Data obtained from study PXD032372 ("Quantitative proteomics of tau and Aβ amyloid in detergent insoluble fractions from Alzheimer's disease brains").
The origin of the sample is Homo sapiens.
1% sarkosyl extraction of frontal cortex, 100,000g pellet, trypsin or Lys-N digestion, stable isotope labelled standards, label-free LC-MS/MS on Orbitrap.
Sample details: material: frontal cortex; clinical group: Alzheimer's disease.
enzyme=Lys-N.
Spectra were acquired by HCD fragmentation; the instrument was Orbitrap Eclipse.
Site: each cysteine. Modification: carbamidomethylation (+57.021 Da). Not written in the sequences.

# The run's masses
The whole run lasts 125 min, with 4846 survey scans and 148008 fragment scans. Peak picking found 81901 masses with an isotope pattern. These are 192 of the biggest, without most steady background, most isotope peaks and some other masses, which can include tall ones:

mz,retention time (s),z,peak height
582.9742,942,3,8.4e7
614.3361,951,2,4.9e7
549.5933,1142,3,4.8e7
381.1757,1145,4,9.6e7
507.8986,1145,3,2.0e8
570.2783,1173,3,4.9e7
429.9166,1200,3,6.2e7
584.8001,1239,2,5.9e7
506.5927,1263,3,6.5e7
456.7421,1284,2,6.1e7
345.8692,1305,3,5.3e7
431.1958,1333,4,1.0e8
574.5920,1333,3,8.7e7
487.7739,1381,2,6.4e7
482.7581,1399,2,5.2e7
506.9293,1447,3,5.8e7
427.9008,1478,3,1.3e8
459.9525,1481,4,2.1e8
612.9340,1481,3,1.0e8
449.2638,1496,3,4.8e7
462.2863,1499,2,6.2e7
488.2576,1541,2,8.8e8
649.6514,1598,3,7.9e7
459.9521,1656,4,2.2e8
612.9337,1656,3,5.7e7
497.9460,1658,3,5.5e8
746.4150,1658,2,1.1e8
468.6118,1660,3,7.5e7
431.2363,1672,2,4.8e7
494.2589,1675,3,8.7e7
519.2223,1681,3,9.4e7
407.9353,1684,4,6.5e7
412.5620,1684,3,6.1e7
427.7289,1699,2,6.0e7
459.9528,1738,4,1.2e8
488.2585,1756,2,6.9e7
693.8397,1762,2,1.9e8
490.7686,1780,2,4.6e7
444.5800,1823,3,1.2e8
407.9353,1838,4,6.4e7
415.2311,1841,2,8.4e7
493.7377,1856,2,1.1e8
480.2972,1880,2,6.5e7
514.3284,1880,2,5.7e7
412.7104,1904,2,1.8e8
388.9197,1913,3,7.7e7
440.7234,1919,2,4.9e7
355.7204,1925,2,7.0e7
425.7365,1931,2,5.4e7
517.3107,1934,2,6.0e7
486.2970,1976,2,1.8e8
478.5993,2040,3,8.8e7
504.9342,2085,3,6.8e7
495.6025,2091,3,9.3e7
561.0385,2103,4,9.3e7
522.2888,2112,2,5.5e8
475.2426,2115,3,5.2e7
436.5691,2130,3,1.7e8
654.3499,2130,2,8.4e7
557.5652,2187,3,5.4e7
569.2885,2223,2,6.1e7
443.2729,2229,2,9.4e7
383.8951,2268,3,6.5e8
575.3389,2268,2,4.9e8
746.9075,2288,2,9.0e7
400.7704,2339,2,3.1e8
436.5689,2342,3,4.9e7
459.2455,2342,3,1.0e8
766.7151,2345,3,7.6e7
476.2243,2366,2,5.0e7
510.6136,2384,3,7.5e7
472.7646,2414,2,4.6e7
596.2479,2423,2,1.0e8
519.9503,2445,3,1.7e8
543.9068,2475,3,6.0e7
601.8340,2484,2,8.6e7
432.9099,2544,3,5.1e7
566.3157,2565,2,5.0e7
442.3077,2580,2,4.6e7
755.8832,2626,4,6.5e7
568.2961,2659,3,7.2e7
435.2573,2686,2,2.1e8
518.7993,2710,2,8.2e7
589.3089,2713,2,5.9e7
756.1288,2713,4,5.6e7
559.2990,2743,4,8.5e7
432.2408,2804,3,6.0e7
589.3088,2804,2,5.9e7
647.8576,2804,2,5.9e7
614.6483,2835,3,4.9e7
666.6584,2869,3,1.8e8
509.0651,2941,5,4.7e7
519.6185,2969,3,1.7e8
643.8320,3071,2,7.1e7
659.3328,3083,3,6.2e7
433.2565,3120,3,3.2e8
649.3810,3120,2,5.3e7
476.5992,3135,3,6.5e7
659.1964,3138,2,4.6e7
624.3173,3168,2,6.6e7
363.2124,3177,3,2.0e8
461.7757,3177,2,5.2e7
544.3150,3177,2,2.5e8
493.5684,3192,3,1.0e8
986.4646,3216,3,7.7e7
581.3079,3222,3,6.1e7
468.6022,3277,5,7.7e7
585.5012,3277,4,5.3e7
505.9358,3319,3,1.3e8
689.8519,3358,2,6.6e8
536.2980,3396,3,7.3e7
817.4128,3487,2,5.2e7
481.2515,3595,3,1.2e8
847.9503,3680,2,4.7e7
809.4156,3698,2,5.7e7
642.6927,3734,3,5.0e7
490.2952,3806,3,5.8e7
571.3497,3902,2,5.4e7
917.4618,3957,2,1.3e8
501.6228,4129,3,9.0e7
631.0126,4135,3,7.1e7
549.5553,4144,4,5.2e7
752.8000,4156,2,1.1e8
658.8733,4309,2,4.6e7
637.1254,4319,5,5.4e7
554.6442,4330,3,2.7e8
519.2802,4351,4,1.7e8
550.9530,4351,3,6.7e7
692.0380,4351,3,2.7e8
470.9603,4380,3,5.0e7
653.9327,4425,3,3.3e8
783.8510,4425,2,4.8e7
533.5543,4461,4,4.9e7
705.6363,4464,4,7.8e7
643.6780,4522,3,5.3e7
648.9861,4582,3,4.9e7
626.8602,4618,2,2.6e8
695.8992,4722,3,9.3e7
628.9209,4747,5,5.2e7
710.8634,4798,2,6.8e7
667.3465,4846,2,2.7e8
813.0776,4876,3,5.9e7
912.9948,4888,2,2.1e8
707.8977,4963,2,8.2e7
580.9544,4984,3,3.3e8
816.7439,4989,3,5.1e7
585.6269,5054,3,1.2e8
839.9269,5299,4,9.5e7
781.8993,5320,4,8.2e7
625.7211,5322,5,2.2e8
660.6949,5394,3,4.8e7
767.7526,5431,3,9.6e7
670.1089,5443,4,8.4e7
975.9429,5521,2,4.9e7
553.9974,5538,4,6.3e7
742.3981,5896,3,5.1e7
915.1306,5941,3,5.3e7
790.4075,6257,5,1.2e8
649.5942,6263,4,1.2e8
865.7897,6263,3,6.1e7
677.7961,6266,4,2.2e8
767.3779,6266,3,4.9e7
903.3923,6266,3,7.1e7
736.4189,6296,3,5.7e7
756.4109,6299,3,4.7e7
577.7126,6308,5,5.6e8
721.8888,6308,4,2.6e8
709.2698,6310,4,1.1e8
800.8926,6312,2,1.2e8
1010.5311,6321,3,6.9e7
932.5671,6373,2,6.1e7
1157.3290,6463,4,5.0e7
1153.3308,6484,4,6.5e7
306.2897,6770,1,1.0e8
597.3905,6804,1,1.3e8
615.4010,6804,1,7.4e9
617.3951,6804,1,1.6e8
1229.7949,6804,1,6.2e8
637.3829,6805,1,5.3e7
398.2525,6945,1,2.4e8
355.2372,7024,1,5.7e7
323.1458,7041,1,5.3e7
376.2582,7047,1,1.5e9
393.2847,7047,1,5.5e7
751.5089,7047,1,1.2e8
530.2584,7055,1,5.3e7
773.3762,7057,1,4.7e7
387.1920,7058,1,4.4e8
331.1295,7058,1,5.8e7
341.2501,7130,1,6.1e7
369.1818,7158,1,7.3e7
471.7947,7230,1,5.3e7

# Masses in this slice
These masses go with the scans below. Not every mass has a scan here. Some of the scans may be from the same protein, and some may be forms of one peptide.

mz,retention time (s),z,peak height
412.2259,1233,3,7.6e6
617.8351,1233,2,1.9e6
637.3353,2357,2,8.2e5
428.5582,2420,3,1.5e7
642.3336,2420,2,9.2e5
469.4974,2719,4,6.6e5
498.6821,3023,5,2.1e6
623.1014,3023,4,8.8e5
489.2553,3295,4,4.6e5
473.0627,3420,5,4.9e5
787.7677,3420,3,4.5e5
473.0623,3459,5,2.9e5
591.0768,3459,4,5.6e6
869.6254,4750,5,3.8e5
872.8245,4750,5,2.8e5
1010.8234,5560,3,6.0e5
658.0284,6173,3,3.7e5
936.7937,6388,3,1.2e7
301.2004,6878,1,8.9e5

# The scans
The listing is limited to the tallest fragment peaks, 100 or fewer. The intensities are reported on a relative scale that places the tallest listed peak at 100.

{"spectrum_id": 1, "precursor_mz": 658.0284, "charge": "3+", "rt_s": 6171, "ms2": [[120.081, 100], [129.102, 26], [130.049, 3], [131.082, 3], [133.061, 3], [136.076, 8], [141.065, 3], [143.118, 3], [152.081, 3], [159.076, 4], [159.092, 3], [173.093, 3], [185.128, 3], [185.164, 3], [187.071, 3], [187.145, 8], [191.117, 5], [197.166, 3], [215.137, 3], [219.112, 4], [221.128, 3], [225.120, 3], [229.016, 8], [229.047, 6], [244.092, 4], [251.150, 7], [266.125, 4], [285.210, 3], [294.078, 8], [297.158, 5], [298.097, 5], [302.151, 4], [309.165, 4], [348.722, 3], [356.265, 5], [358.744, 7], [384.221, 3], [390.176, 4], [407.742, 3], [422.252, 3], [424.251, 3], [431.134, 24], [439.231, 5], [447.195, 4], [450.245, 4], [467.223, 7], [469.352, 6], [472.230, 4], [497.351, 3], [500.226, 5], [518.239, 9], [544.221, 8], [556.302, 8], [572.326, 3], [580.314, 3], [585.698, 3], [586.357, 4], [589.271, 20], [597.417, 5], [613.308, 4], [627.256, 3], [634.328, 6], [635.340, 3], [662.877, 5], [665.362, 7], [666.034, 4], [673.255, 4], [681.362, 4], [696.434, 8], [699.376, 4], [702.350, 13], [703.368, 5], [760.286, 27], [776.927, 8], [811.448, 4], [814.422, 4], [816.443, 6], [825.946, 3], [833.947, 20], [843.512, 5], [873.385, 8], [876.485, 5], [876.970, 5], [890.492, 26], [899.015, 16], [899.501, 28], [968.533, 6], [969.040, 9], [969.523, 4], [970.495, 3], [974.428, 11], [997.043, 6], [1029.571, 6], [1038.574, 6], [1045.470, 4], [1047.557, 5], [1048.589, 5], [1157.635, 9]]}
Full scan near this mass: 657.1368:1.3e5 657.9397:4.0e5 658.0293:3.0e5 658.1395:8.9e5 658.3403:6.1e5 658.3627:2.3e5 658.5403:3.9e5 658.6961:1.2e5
Annotation:
390.176  y3+ +HYA
447.195  y4+ +G
518.239  y5+ +A
589.271  y6+ +A
702.350  y7+ +I
497.351  b5+
696.434  b7+ +QA
348.722  b7++
843.512  b8+ +F
422.252  b8++
1029.571  b10+ +AD
1157.635  b11+ +Q
266.125  internal-AGH
384.221  internal-AALQ
120.081  immonium F
136.076  immonium Y
Assignment: KIAALQAFADQLIAAGHYA 0.99

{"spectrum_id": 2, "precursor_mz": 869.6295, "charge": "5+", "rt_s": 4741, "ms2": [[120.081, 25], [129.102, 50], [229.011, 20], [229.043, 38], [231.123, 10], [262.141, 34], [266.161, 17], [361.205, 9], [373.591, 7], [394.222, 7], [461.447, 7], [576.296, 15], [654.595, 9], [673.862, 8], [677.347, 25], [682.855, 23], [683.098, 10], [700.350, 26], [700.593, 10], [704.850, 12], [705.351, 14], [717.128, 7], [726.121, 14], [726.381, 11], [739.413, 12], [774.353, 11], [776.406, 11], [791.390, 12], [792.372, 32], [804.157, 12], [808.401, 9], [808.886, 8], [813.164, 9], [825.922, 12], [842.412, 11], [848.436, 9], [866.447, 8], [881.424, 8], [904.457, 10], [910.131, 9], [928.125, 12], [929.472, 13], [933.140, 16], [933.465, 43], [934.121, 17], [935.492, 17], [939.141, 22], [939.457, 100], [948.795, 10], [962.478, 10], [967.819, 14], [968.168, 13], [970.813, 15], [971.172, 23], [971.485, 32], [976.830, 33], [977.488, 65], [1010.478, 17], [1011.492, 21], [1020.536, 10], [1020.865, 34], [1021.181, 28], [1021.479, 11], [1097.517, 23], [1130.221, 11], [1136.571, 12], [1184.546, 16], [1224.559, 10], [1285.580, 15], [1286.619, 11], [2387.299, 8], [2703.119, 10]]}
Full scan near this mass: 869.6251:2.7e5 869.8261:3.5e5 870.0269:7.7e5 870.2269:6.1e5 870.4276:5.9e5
Annotation:
262.141  y2+ +KD
361.205  y3+ +V
576.296  y5+ +SQ
677.347  y6+ +T
792.372  y7+ +D
939.457  y8+ +F
1010.478  y9+ +A
1097.517  y10+ +S
1184.546  y11+ +S
1285.580  y12+ +T
808.886  y15++ +SLM
266.161  b2+ +KH
394.222  b3+ +Q
935.492  b8+
776.406  b20+++
910.131  b24+++
939.141  b25+++ +S
976.830  b26+++ +L
774.353  y7-H2O+
120.081  immonium F
Assignment: KHQLLEADISAHEDRLKDLNSQADSLMTSSAFDTSQVKD 0.90

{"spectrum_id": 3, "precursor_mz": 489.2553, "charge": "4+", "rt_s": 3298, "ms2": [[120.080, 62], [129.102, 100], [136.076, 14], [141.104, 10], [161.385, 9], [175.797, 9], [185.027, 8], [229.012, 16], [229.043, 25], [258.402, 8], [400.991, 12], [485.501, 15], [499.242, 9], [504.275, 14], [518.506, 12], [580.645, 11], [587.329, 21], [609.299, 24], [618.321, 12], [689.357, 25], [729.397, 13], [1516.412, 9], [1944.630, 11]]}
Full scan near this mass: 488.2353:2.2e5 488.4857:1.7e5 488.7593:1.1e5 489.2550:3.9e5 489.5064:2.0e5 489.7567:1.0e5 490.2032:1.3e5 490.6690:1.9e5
Annotation:
504.275  y4+
618.321  y5+ +N
689.357  y6+ +A
587.329  y10++
609.299  y15+++
120.080  immonium F
Assignment: KFDDFQKDLKANESRL 0.90

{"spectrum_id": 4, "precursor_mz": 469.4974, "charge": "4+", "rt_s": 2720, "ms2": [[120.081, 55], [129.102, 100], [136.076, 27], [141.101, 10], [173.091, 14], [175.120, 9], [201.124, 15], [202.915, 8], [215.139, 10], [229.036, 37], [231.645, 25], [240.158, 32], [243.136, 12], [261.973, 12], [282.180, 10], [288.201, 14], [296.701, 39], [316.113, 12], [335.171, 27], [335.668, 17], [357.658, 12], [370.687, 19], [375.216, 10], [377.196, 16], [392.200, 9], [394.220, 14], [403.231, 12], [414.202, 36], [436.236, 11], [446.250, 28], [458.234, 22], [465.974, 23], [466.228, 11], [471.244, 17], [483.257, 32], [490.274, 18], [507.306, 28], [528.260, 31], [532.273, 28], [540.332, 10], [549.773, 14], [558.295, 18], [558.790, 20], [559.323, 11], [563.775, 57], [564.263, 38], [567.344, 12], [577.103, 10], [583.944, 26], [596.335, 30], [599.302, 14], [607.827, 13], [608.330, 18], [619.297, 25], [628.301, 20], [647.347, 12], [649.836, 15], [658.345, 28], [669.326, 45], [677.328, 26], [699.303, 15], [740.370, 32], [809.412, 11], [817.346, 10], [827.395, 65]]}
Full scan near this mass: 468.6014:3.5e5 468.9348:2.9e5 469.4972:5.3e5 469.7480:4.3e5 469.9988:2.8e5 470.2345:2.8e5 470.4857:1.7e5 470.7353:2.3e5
Annotation:
288.201  y2+ +RL
403.231  y3+ +D
532.273  y4+ +E
669.326  y5+ +H
335.171  y5++
740.370  y6+ +A
370.687  y6++
827.395  y7+ +S
414.202  y7++
528.260  y9++ +DI
563.775  y10++ +A
628.301  y11++ +E
394.220  b3+ +KHQ
507.306  b4+ +L
375.216  b6++ +LE
619.297  y11-H2O++
377.196  b3-NH3+
490.274  b4-NH3+
316.113  internal-EAD
Assignment: KHQLLEADISAHEDRL 0.99

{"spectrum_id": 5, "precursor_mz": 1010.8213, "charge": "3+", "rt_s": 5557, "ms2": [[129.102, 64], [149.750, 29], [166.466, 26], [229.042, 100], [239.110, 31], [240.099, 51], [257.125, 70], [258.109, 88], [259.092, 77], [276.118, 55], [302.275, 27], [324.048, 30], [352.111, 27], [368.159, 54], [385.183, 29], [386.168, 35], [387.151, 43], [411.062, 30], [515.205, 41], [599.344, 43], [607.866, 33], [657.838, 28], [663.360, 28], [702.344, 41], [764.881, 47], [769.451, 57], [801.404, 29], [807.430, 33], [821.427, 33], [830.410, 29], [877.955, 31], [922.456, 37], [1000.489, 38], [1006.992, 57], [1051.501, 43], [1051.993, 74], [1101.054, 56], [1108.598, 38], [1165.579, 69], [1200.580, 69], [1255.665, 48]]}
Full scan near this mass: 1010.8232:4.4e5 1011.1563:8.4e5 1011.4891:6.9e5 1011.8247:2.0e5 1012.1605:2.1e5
Annotation:
276.118  y2+ +QE
702.344  y6+
830.410  y7+ +Q
599.344  b5+
769.451  b7+ +VA
1255.665  b11+
764.881  b14++ +SEG
821.427  b15++ +L
922.456  b17++ +MA
1051.501  b19++ +EE
1101.054  b20++ +V
1200.580  b22++ +QA
258.109  y2-H2O+
259.092  y2-NH3+
386.168  y3-H2O+
387.151  y3-NH3+
515.205  y4-NH3+
1108.598  b10-H2O+
257.125  internal-QQ
385.183  internal-QQQ
1051.993  b19++ M+1
Assignment: KDINKVAEDLESEGLMAEEVQAVQQQE 0.90

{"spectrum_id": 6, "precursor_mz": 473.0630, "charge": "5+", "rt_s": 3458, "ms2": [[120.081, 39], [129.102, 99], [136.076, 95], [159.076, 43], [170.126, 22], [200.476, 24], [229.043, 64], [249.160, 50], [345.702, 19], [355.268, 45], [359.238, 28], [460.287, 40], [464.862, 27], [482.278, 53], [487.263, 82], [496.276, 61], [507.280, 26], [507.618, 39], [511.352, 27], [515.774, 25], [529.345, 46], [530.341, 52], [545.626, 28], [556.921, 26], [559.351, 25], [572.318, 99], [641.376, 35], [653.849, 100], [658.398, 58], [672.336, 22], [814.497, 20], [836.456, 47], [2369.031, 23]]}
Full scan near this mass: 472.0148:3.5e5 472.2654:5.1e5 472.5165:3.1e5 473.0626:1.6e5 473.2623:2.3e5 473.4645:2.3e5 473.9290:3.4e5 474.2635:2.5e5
Annotation:
530.341  y4+
658.398  y5+ +Q
814.497  y7+ +GV
572.318  y10++ +DLT
507.280  y13+++ +YGR
545.626  y14+++ +D
355.268  b3+ +KLL
511.352  b5+ +VG
129.102  y1-H2O+
641.376  y5-NH3+
136.076  immonium Y
507.618  y13+++ M+1
Assignment: KLLVGSEDYGRDLTGVQNLRK 0.90

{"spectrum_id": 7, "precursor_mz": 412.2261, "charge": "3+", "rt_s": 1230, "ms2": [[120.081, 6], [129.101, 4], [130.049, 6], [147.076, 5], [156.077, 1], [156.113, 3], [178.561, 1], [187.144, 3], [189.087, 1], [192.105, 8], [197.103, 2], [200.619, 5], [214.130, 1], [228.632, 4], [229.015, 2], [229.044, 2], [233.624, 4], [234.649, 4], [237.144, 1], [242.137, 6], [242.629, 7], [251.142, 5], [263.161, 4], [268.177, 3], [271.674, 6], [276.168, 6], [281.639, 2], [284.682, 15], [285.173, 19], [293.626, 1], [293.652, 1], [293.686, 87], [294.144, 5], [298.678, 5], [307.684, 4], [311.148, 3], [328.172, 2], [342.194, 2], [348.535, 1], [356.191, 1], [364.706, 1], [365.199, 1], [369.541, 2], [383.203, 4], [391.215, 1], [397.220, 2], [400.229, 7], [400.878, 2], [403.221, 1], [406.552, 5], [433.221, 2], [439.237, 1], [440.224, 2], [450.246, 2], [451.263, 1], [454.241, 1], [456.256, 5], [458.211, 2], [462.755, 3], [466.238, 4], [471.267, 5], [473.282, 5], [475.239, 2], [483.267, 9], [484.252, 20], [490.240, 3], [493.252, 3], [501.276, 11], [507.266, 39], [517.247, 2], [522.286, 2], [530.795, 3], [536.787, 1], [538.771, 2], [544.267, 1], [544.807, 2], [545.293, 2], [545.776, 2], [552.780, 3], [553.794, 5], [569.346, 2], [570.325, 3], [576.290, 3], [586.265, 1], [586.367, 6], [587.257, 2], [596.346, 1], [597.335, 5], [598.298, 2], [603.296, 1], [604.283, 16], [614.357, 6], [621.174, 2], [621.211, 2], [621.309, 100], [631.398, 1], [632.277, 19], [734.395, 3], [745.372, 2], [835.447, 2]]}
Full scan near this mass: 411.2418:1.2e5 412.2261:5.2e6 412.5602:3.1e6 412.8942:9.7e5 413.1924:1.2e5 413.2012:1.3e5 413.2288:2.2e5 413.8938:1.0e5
Annotation:
147.076  y1+ +Q
294.144  y2+ +F
450.246  y3+ +R
507.266  y4+ +G
621.309  y5+ +N
734.395  y6+ +I
835.447  y7+ +T
553.794  y9++ +RD
400.229  b3+ +KRD
200.619  b3++
501.276  b4+ +T
251.142  b4++
614.357  b5+ +I
307.684  b5++
364.706  b6++ +N
471.267  b8++ +GR
544.807  b9++ +F
130.049  y1-NH3+
433.221  y3-NH3+
490.240  y4-NH3+
604.283  y5-NH3+
268.177  b2-NH3+
383.203  b3-NH3+
192.105  b3-NH3++
483.267  b4-H2O+
484.252  b4-NH3+
242.137  b4-H2O++
242.629  b4-NH3++
596.346  b5-H2O+
597.335  b5-NH3+
298.678  b5-H2O++
356.191  b6-NH3++
462.755  b8-NH3++
473.282  a4+
586.367  a5+
406.552  p-NH3+++
214.130  internal-GR
328.172  internal-NGR
475.239  internal-NGRF
120.081  immonium F
Assignment: KRDTINGRFQ 0.99

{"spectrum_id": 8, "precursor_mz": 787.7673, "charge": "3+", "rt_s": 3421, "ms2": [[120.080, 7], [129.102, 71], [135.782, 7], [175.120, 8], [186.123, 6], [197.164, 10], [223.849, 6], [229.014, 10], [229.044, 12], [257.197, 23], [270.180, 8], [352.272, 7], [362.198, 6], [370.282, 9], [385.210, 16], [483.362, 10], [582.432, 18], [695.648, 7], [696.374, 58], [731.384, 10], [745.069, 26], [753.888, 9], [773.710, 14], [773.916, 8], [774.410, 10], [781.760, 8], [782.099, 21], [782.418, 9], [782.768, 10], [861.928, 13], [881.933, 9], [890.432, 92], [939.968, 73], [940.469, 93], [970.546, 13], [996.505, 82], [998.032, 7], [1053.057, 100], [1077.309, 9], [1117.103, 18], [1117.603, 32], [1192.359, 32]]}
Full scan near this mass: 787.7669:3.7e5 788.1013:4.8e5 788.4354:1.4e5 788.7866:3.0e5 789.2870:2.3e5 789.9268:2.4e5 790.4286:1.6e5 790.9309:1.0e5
Annotation:
175.120  y1+ +R
696.374  y12++
753.888  y13++ +D
861.928  y15++ +SE
890.432  y16++ +G
939.968  y17++ +V
996.505  y18++ +L
1053.057  y19++ +L
1117.103  y20++ +K
745.069  y20+++
257.197  b2+ +KK
129.102  b2++
370.282  b3+ +L
483.362  b4+ +L
582.432  b5+ +V
970.546  b9+
731.384  b13++
881.933  y16-NH3++
352.272  b3-H2O+
781.760  p-H2O+++
782.099  p-NH3+++
270.180  internal-LVG
940.469  y17++ M+1
1117.603  y20++ M+1
Assignment: KKLLVGSEDYGRDLTGVQNLR 0.99

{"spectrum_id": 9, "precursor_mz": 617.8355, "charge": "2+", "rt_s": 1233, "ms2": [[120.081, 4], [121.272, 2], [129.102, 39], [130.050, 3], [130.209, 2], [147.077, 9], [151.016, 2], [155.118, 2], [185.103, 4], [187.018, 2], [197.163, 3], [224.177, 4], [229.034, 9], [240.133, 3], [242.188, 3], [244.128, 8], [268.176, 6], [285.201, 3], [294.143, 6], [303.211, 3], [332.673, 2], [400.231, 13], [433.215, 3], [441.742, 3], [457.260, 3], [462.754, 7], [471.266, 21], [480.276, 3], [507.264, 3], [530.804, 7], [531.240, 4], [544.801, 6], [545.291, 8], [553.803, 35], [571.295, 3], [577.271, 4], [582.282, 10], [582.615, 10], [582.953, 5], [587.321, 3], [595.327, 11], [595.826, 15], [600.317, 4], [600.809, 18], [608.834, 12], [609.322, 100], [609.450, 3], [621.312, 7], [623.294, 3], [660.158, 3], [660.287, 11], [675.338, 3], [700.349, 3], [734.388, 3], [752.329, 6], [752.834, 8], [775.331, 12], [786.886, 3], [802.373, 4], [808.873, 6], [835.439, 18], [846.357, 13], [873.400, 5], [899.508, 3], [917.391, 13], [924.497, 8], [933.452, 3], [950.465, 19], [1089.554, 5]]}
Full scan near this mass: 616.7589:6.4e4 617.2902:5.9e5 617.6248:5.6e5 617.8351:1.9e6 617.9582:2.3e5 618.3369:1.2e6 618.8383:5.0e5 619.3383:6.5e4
The same neutral mass as scan 7, in a different charge state and at about the same time. Recurring here: scan 7's b8++, b9++, y1+, y2+, y4+, y5+, y6+ and y7+.
Annotation:
147.077  y1+ +Q
294.143  y2+ +F
507.264  y4+ +GR
621.312  y5+ +N
734.388  y6+ +I
835.439  y7+ +T
950.465  y8+ +D
285.201  b2+ +KR
400.231  b3+ +D
471.266  b8++
544.801  b9++ +F
130.050  y1-NH3+
433.215  y3-NH3+
933.452  y8-NH3+
1089.554  y9-NH3+
268.176  b2-NH3+
924.497  b8-NH3+
462.754  b8-NH3++
608.834  p-H2O++
609.322  p-NH3++
120.081  immonium F
Assignment: KRDTINGRFQ 0.99

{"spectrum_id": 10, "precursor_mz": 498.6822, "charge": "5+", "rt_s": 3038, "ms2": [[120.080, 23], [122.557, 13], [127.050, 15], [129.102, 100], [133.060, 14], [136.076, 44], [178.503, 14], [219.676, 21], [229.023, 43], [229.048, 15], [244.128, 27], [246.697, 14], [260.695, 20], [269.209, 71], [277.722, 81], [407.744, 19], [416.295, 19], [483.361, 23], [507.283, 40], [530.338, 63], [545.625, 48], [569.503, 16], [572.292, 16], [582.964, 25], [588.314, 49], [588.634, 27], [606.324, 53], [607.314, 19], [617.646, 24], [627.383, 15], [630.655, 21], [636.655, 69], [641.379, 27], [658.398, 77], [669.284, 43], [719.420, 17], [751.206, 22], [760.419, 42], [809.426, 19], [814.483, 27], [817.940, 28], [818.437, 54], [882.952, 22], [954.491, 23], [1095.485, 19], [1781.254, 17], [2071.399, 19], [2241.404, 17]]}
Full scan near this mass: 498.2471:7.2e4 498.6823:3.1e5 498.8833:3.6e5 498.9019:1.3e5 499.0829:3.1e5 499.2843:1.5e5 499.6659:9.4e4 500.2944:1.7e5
Compared with scan 8, the neutral mass is about 128.09 Da heavier. Recurring here: scan 8's b2++ and b4+. Moved by the same mass, divided by the ion's charge: that scan's y12++ to 760.419 (y13++ here), y13++ to 817.940 (y14++ here), y16++ to 954.491 (y17++ here).
Annotation:
416.295  y3+ +LRK
530.338  y4+ +N
658.398  y5+ +Q
814.483  y7+ +GV
407.744  y7++
760.419  y13++
507.283  y13+++
817.940  y14++ +D
545.625  y14+++
588.634  y15+++ +E
617.646  y16+++ +S
954.491  y17++ +G
636.655  y17+++
129.102  b2++ +KK
483.361  b4+ +LL
641.379  y5-NH3+
809.426  y14-NH3++
244.128  internal-VGS
136.076  immonium Y
818.437  y14++ M+1
Assignment: KKLLVGSEDYGRDLTGVQNLRK 0.99

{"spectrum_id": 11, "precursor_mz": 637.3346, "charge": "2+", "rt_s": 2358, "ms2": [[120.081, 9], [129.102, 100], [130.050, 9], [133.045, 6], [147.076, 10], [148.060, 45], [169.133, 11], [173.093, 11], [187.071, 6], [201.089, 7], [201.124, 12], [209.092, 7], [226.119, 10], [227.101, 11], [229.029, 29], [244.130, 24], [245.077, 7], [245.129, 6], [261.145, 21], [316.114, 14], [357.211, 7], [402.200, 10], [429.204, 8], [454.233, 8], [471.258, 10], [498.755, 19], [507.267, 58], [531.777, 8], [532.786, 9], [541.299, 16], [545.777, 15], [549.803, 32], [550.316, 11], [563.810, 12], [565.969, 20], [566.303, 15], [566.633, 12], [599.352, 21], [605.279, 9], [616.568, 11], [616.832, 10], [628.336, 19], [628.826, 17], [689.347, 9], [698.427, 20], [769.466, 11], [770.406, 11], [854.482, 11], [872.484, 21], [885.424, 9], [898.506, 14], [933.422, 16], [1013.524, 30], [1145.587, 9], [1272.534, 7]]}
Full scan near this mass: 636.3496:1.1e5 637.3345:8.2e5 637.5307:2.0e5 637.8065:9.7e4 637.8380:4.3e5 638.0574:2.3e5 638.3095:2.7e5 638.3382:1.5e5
Annotation:
148.060  y1+ +E
261.145  y2+ +L
1145.587  y10+
244.130  b2+ +KD
357.211  b3+ +I
471.258  b4+ +N
599.352  b5+ +K
698.427  b6+ +V
769.466  b7+ +A
898.506  b8+ +E
1013.524  b9+ +D
507.267  b9++
563.810  b10++ +L
130.050  y1-H2O+
226.119  b2-H2O+
227.101  b2-NH3+
454.233  b4-NH3+
498.755  b9-NH3++
628.336  p-H2O++
628.826  p-NH3++
173.093  internal-AE-CO
201.089  internal-AE
245.077  internal-ED
316.114  internal-AED
Assignment: KDINKVAEDLE 0.99

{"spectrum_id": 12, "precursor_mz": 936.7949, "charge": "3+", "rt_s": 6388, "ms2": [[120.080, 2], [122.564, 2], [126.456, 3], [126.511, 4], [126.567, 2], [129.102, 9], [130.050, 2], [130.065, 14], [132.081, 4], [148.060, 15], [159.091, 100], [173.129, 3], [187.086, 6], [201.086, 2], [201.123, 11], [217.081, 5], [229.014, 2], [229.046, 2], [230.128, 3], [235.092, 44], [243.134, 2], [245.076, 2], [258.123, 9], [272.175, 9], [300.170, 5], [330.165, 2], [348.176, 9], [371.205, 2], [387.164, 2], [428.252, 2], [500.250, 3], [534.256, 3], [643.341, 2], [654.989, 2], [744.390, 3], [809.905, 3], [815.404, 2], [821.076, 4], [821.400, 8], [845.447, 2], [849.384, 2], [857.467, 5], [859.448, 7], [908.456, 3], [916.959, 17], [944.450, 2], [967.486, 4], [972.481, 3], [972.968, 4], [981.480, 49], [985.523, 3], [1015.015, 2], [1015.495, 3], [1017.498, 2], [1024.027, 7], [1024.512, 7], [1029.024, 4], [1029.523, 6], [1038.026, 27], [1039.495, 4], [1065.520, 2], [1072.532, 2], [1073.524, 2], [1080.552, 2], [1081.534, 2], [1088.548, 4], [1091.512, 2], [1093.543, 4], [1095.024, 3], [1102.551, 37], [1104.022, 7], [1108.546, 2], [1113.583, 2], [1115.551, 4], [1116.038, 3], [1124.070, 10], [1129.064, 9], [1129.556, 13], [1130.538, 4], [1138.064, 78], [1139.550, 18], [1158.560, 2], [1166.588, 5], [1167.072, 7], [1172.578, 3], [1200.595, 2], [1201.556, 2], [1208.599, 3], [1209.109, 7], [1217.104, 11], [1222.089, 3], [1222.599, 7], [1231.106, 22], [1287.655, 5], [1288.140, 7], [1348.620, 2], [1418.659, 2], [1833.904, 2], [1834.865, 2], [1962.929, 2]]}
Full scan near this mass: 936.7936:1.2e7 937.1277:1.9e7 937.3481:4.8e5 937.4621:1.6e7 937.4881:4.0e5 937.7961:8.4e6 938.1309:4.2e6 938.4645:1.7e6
Annotation:
148.060  y1+ +E
235.092  y2+ +S
348.176  y3+ +I
534.256  y4+ +W
428.252  b4+
643.341  b6+ +SQ
744.390  b7+ +T
857.467  b8+ +L
985.523  b9+ +Q
1113.583  b10+ +Q
809.905  b14++
859.448  b15++ +V
916.959  b16++ +D
981.480  b17++ +E
1038.026  b18++ +I
1102.551  b19++ +E
1138.064  b20++ +A
1231.106  b21++ +W
1287.655  b22++ +I
130.050  y1-H2O+
217.081  y2-H2O+
330.165  y3-H2O+
908.456  b16-NH3++
972.481  b17-H2O++
972.968  b17-NH3++
1029.024  b18-H2O++
1029.523  b18-NH3++
1093.543  b19-H2O++
1129.064  b20-H2O++
1129.556  b20-NH3++
1222.089  b21-H2O++
1222.599  b21-NH3++
173.129  internal-IS-CO
201.086  internal-EA
201.123  internal-IS
230.128  internal-AW-CO
243.134  internal-EI
245.076  internal-DE
258.123  internal-AW
272.175  internal-WI-CO
300.170  internal-WI
371.205  internal-RDV
387.164  internal-EAW
500.250  internal-IEAW
120.080  immonium F
159.091  immonium W
Assignment: KLGESQTLQQFSRDVDEIEAWISE 0.99

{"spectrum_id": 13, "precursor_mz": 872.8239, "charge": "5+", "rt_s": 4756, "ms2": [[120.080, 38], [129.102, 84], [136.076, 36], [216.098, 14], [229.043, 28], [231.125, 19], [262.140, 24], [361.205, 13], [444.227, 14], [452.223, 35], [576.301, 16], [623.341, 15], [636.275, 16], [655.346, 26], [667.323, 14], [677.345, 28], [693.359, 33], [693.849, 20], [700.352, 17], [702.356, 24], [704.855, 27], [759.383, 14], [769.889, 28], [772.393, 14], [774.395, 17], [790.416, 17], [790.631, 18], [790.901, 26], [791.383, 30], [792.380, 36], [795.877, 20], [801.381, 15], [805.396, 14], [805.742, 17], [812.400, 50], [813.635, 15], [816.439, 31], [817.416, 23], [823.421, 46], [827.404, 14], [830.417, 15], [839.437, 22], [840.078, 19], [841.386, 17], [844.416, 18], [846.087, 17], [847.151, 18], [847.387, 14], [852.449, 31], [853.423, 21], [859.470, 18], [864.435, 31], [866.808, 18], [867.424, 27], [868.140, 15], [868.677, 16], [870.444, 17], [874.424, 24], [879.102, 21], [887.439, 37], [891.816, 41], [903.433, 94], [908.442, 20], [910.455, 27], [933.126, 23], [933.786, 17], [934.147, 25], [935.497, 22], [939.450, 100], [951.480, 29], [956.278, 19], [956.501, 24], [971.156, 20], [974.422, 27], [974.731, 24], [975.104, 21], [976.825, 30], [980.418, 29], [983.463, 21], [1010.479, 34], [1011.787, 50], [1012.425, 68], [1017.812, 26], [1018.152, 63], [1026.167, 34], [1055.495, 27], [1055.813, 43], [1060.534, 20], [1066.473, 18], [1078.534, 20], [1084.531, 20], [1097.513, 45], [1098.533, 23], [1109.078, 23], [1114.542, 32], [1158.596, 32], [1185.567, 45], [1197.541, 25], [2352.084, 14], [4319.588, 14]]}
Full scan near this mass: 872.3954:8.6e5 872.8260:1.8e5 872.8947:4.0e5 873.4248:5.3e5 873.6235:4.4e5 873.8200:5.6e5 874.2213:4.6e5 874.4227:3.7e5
Compared with scan 2, the neutral mass is about 15.97 Da heavier. Recurring here: that scan's y2+, y3+, y5+, y6+, y7+, y8+, y9+ and y10+.
Annotation:
262.140  y2+ +KD
361.205  y3+ +V
576.301  y5+ +SQ
677.345  y6+ +T
792.380  y7+ +D
939.450  y8+ +F
1010.479  y9+ +A
1097.513  y10+ +S
935.497  b8+
976.825  b26+++
120.080  immonium F
Assignment: KHQLLEADISAHEDRLKDLNSQADSLM[Oxidation]TSSAFDTSQVKD 0.90

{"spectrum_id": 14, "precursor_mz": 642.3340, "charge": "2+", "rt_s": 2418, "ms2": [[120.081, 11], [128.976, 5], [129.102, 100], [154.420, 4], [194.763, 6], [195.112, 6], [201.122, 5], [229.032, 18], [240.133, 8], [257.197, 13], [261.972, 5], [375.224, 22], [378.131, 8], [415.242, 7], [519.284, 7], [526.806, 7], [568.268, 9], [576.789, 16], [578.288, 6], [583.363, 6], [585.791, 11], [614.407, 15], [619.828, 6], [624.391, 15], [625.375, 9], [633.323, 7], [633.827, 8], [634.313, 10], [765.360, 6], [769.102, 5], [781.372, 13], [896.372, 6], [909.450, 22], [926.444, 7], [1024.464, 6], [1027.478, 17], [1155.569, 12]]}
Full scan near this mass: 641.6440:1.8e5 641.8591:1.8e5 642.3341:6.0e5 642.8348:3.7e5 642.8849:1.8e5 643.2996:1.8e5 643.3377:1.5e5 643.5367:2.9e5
Annotation:
375.224  y3+ +KDL
1027.478  y8+
1155.569  y9+ +K
578.288  y9++
257.197  b2+ +KK
634.313  b5+ +FDD
909.450  b7+ +FQ
576.789  b9++ +KD
568.268  b9-NH3++
633.323  p-H2O++
633.827  p-NH3++
378.131  internal-FDD
120.081  immonium F
Assignment: KKFDDFQKDL 0.99

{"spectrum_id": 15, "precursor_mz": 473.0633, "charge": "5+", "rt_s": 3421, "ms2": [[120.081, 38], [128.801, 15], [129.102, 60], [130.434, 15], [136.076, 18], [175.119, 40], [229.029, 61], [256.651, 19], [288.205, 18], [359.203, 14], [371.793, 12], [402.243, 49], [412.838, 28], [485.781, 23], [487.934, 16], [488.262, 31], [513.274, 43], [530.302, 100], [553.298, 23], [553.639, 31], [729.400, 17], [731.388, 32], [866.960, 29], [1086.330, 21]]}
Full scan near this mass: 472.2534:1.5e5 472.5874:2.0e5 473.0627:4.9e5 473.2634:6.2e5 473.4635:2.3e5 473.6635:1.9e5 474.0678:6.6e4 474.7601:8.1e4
The same neutral mass as scan 8, at another charge and at about the same time. Recurring here: that scan's b2++, b13++ and y1+.
Annotation:
175.119  y1+ +R
288.205  y2+ +L
402.243  y3+ +N
530.302  y4+ +Q
129.102  b2++ +KK
485.781  b9++
731.388  b13++
487.934  b13+++
866.960  b16++ +LTG
513.274  y4-NH3+
136.076  immonium Y
Assignment: KKLLVGSEDYGRDLTGVQNLR 0.90

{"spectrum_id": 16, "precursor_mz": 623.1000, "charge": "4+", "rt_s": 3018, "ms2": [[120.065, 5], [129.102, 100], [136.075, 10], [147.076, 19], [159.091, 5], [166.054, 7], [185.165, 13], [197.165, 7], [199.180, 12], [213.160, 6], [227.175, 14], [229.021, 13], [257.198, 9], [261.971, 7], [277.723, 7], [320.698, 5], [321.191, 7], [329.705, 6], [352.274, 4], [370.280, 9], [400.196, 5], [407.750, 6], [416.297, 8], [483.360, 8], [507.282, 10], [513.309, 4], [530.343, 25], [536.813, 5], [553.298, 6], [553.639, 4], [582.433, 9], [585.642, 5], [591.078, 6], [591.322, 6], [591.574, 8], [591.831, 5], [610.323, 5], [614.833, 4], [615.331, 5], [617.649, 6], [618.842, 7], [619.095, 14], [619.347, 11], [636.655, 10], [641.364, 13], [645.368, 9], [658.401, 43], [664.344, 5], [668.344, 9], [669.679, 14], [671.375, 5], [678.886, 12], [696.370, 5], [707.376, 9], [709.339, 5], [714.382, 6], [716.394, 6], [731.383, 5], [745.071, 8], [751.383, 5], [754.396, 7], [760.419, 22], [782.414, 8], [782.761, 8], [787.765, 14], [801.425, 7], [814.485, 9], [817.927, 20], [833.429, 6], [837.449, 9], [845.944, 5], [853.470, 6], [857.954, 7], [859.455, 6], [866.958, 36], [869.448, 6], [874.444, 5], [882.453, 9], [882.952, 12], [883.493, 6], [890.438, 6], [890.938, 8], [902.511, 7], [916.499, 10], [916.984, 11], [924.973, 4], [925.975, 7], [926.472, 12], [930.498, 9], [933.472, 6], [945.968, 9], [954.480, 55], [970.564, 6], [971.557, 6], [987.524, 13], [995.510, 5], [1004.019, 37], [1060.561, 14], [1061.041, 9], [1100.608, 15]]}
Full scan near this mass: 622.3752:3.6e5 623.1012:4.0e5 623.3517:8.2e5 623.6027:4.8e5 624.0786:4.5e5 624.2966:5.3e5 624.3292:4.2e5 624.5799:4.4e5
Same neutral mass as scan 10, at another charge and at about the same time. Recurring here: scan 10's y7+, y7++, y13++, y13+++, y14++, y16+++, y17++ and y17+++.
Annotation:
416.297  y3+ +LRK
530.343  y4+ +N
658.401  y5+ +Q
329.705  y5++
814.485  y7+ +GV
407.750  y7++
678.886  y12++
760.419  y13++ +Y
507.282  y13+++
817.927  y14++ +D
882.453  y15++ +E
925.975  y16++ +S
617.649  y16+++
954.480  y17++ +G
636.655  y17+++
1004.019  y18++ +V
669.679  y18+++
1060.561  y19++ +L
707.376  y19+++
745.071  y20+++ +L
787.765  y21+++ +K
591.078  y21++++
257.198  b2+ +KK
129.102  b2++
370.280  b3+ +L
483.360  b4+ +L
582.433  b5+ +V
970.564  b9+
731.383  b13++
866.958  b16++ +LTG
916.499  b17++ +V
513.309  y4-NH3+
641.364  y5-NH3+
321.191  y5-NH3++
916.984  y16-H2O++
945.968  y17-NH3++
995.510  y18-NH3++
352.274  b3-H2O+
857.954  b16-H2O++
618.842  p-NH3++++
185.165  internal-LV-CO
199.180  internal-LL-CO
213.160  internal-LV
227.175  internal-LL
136.075  immonium Y
619.095  p-NH3++++ M+1
619.347  p-NH3++++ M+2
882.952  y15++ M+1
926.472  y16++ M+1
Assignment: KKLLVGSEDYGRDLTGVQNLRK 0.99

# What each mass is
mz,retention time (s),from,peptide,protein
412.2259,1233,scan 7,KRDTINGRFQ,SPTAN1
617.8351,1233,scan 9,KRDTINGRFQ,SPTAN1
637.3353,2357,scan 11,KDINKVAEDLE,SPTAN1
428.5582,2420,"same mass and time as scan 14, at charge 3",KKFDDFQKDL,SPTAN1
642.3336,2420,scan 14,KKFDDFQKDL,SPTAN1
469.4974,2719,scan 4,KHQLLEADISAHEDRL,SPTAN1
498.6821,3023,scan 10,KKLLVGSEDYGRDLTGVQNLRK,SPTAN1
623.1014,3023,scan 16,KKLLVGSEDYGRDLTGVQNLRK,SPTAN1
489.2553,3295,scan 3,KFDDFQKDLKANESRL,SPTAN1
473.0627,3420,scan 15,KKLLVGSEDYGRDLTGVQNLR,SPTAN1
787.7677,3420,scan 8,KKLLVGSEDYGRDLTGVQNLR,SPTAN1
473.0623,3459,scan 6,KLLVGSEDYGRDLTGVQNLRK,SPTAN1
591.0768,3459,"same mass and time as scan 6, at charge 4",KLLVGSEDYGRDLTGVQNLRK,SPTAN1
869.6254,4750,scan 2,KHQLLEADISAHEDRLKDLNSQADSLMTSSAFDTSQVKD,SPTAN1
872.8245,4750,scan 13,KHQLLEADISAHEDRLKDLNSQADSLM[Oxidation]TSSAFDTSQVKD,SPTAN1
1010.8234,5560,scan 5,KDINKVAEDLESEGLMAEEVQAVQQQE,SPTAN1
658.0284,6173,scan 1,KIAALQAFADQLIAAGHYA,SPTAN1
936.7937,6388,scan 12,KLGESQTLQQFSRDVDEIEAWISE,SPTAN1
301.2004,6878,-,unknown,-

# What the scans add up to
- Scans 1, 2, 3, 4, 5, 6, 7, 8, 9, 10, 11, 12, 13, 14, 15 and 16: 12 peptides of Spectrin alpha chain, non-erythrocytic 1 (SPTAN1, Q13813). These scans cover residues 1131-1174, 1500-1518, 1546-1569, 1699-1747 and 1783-1804 of its 2472 residues.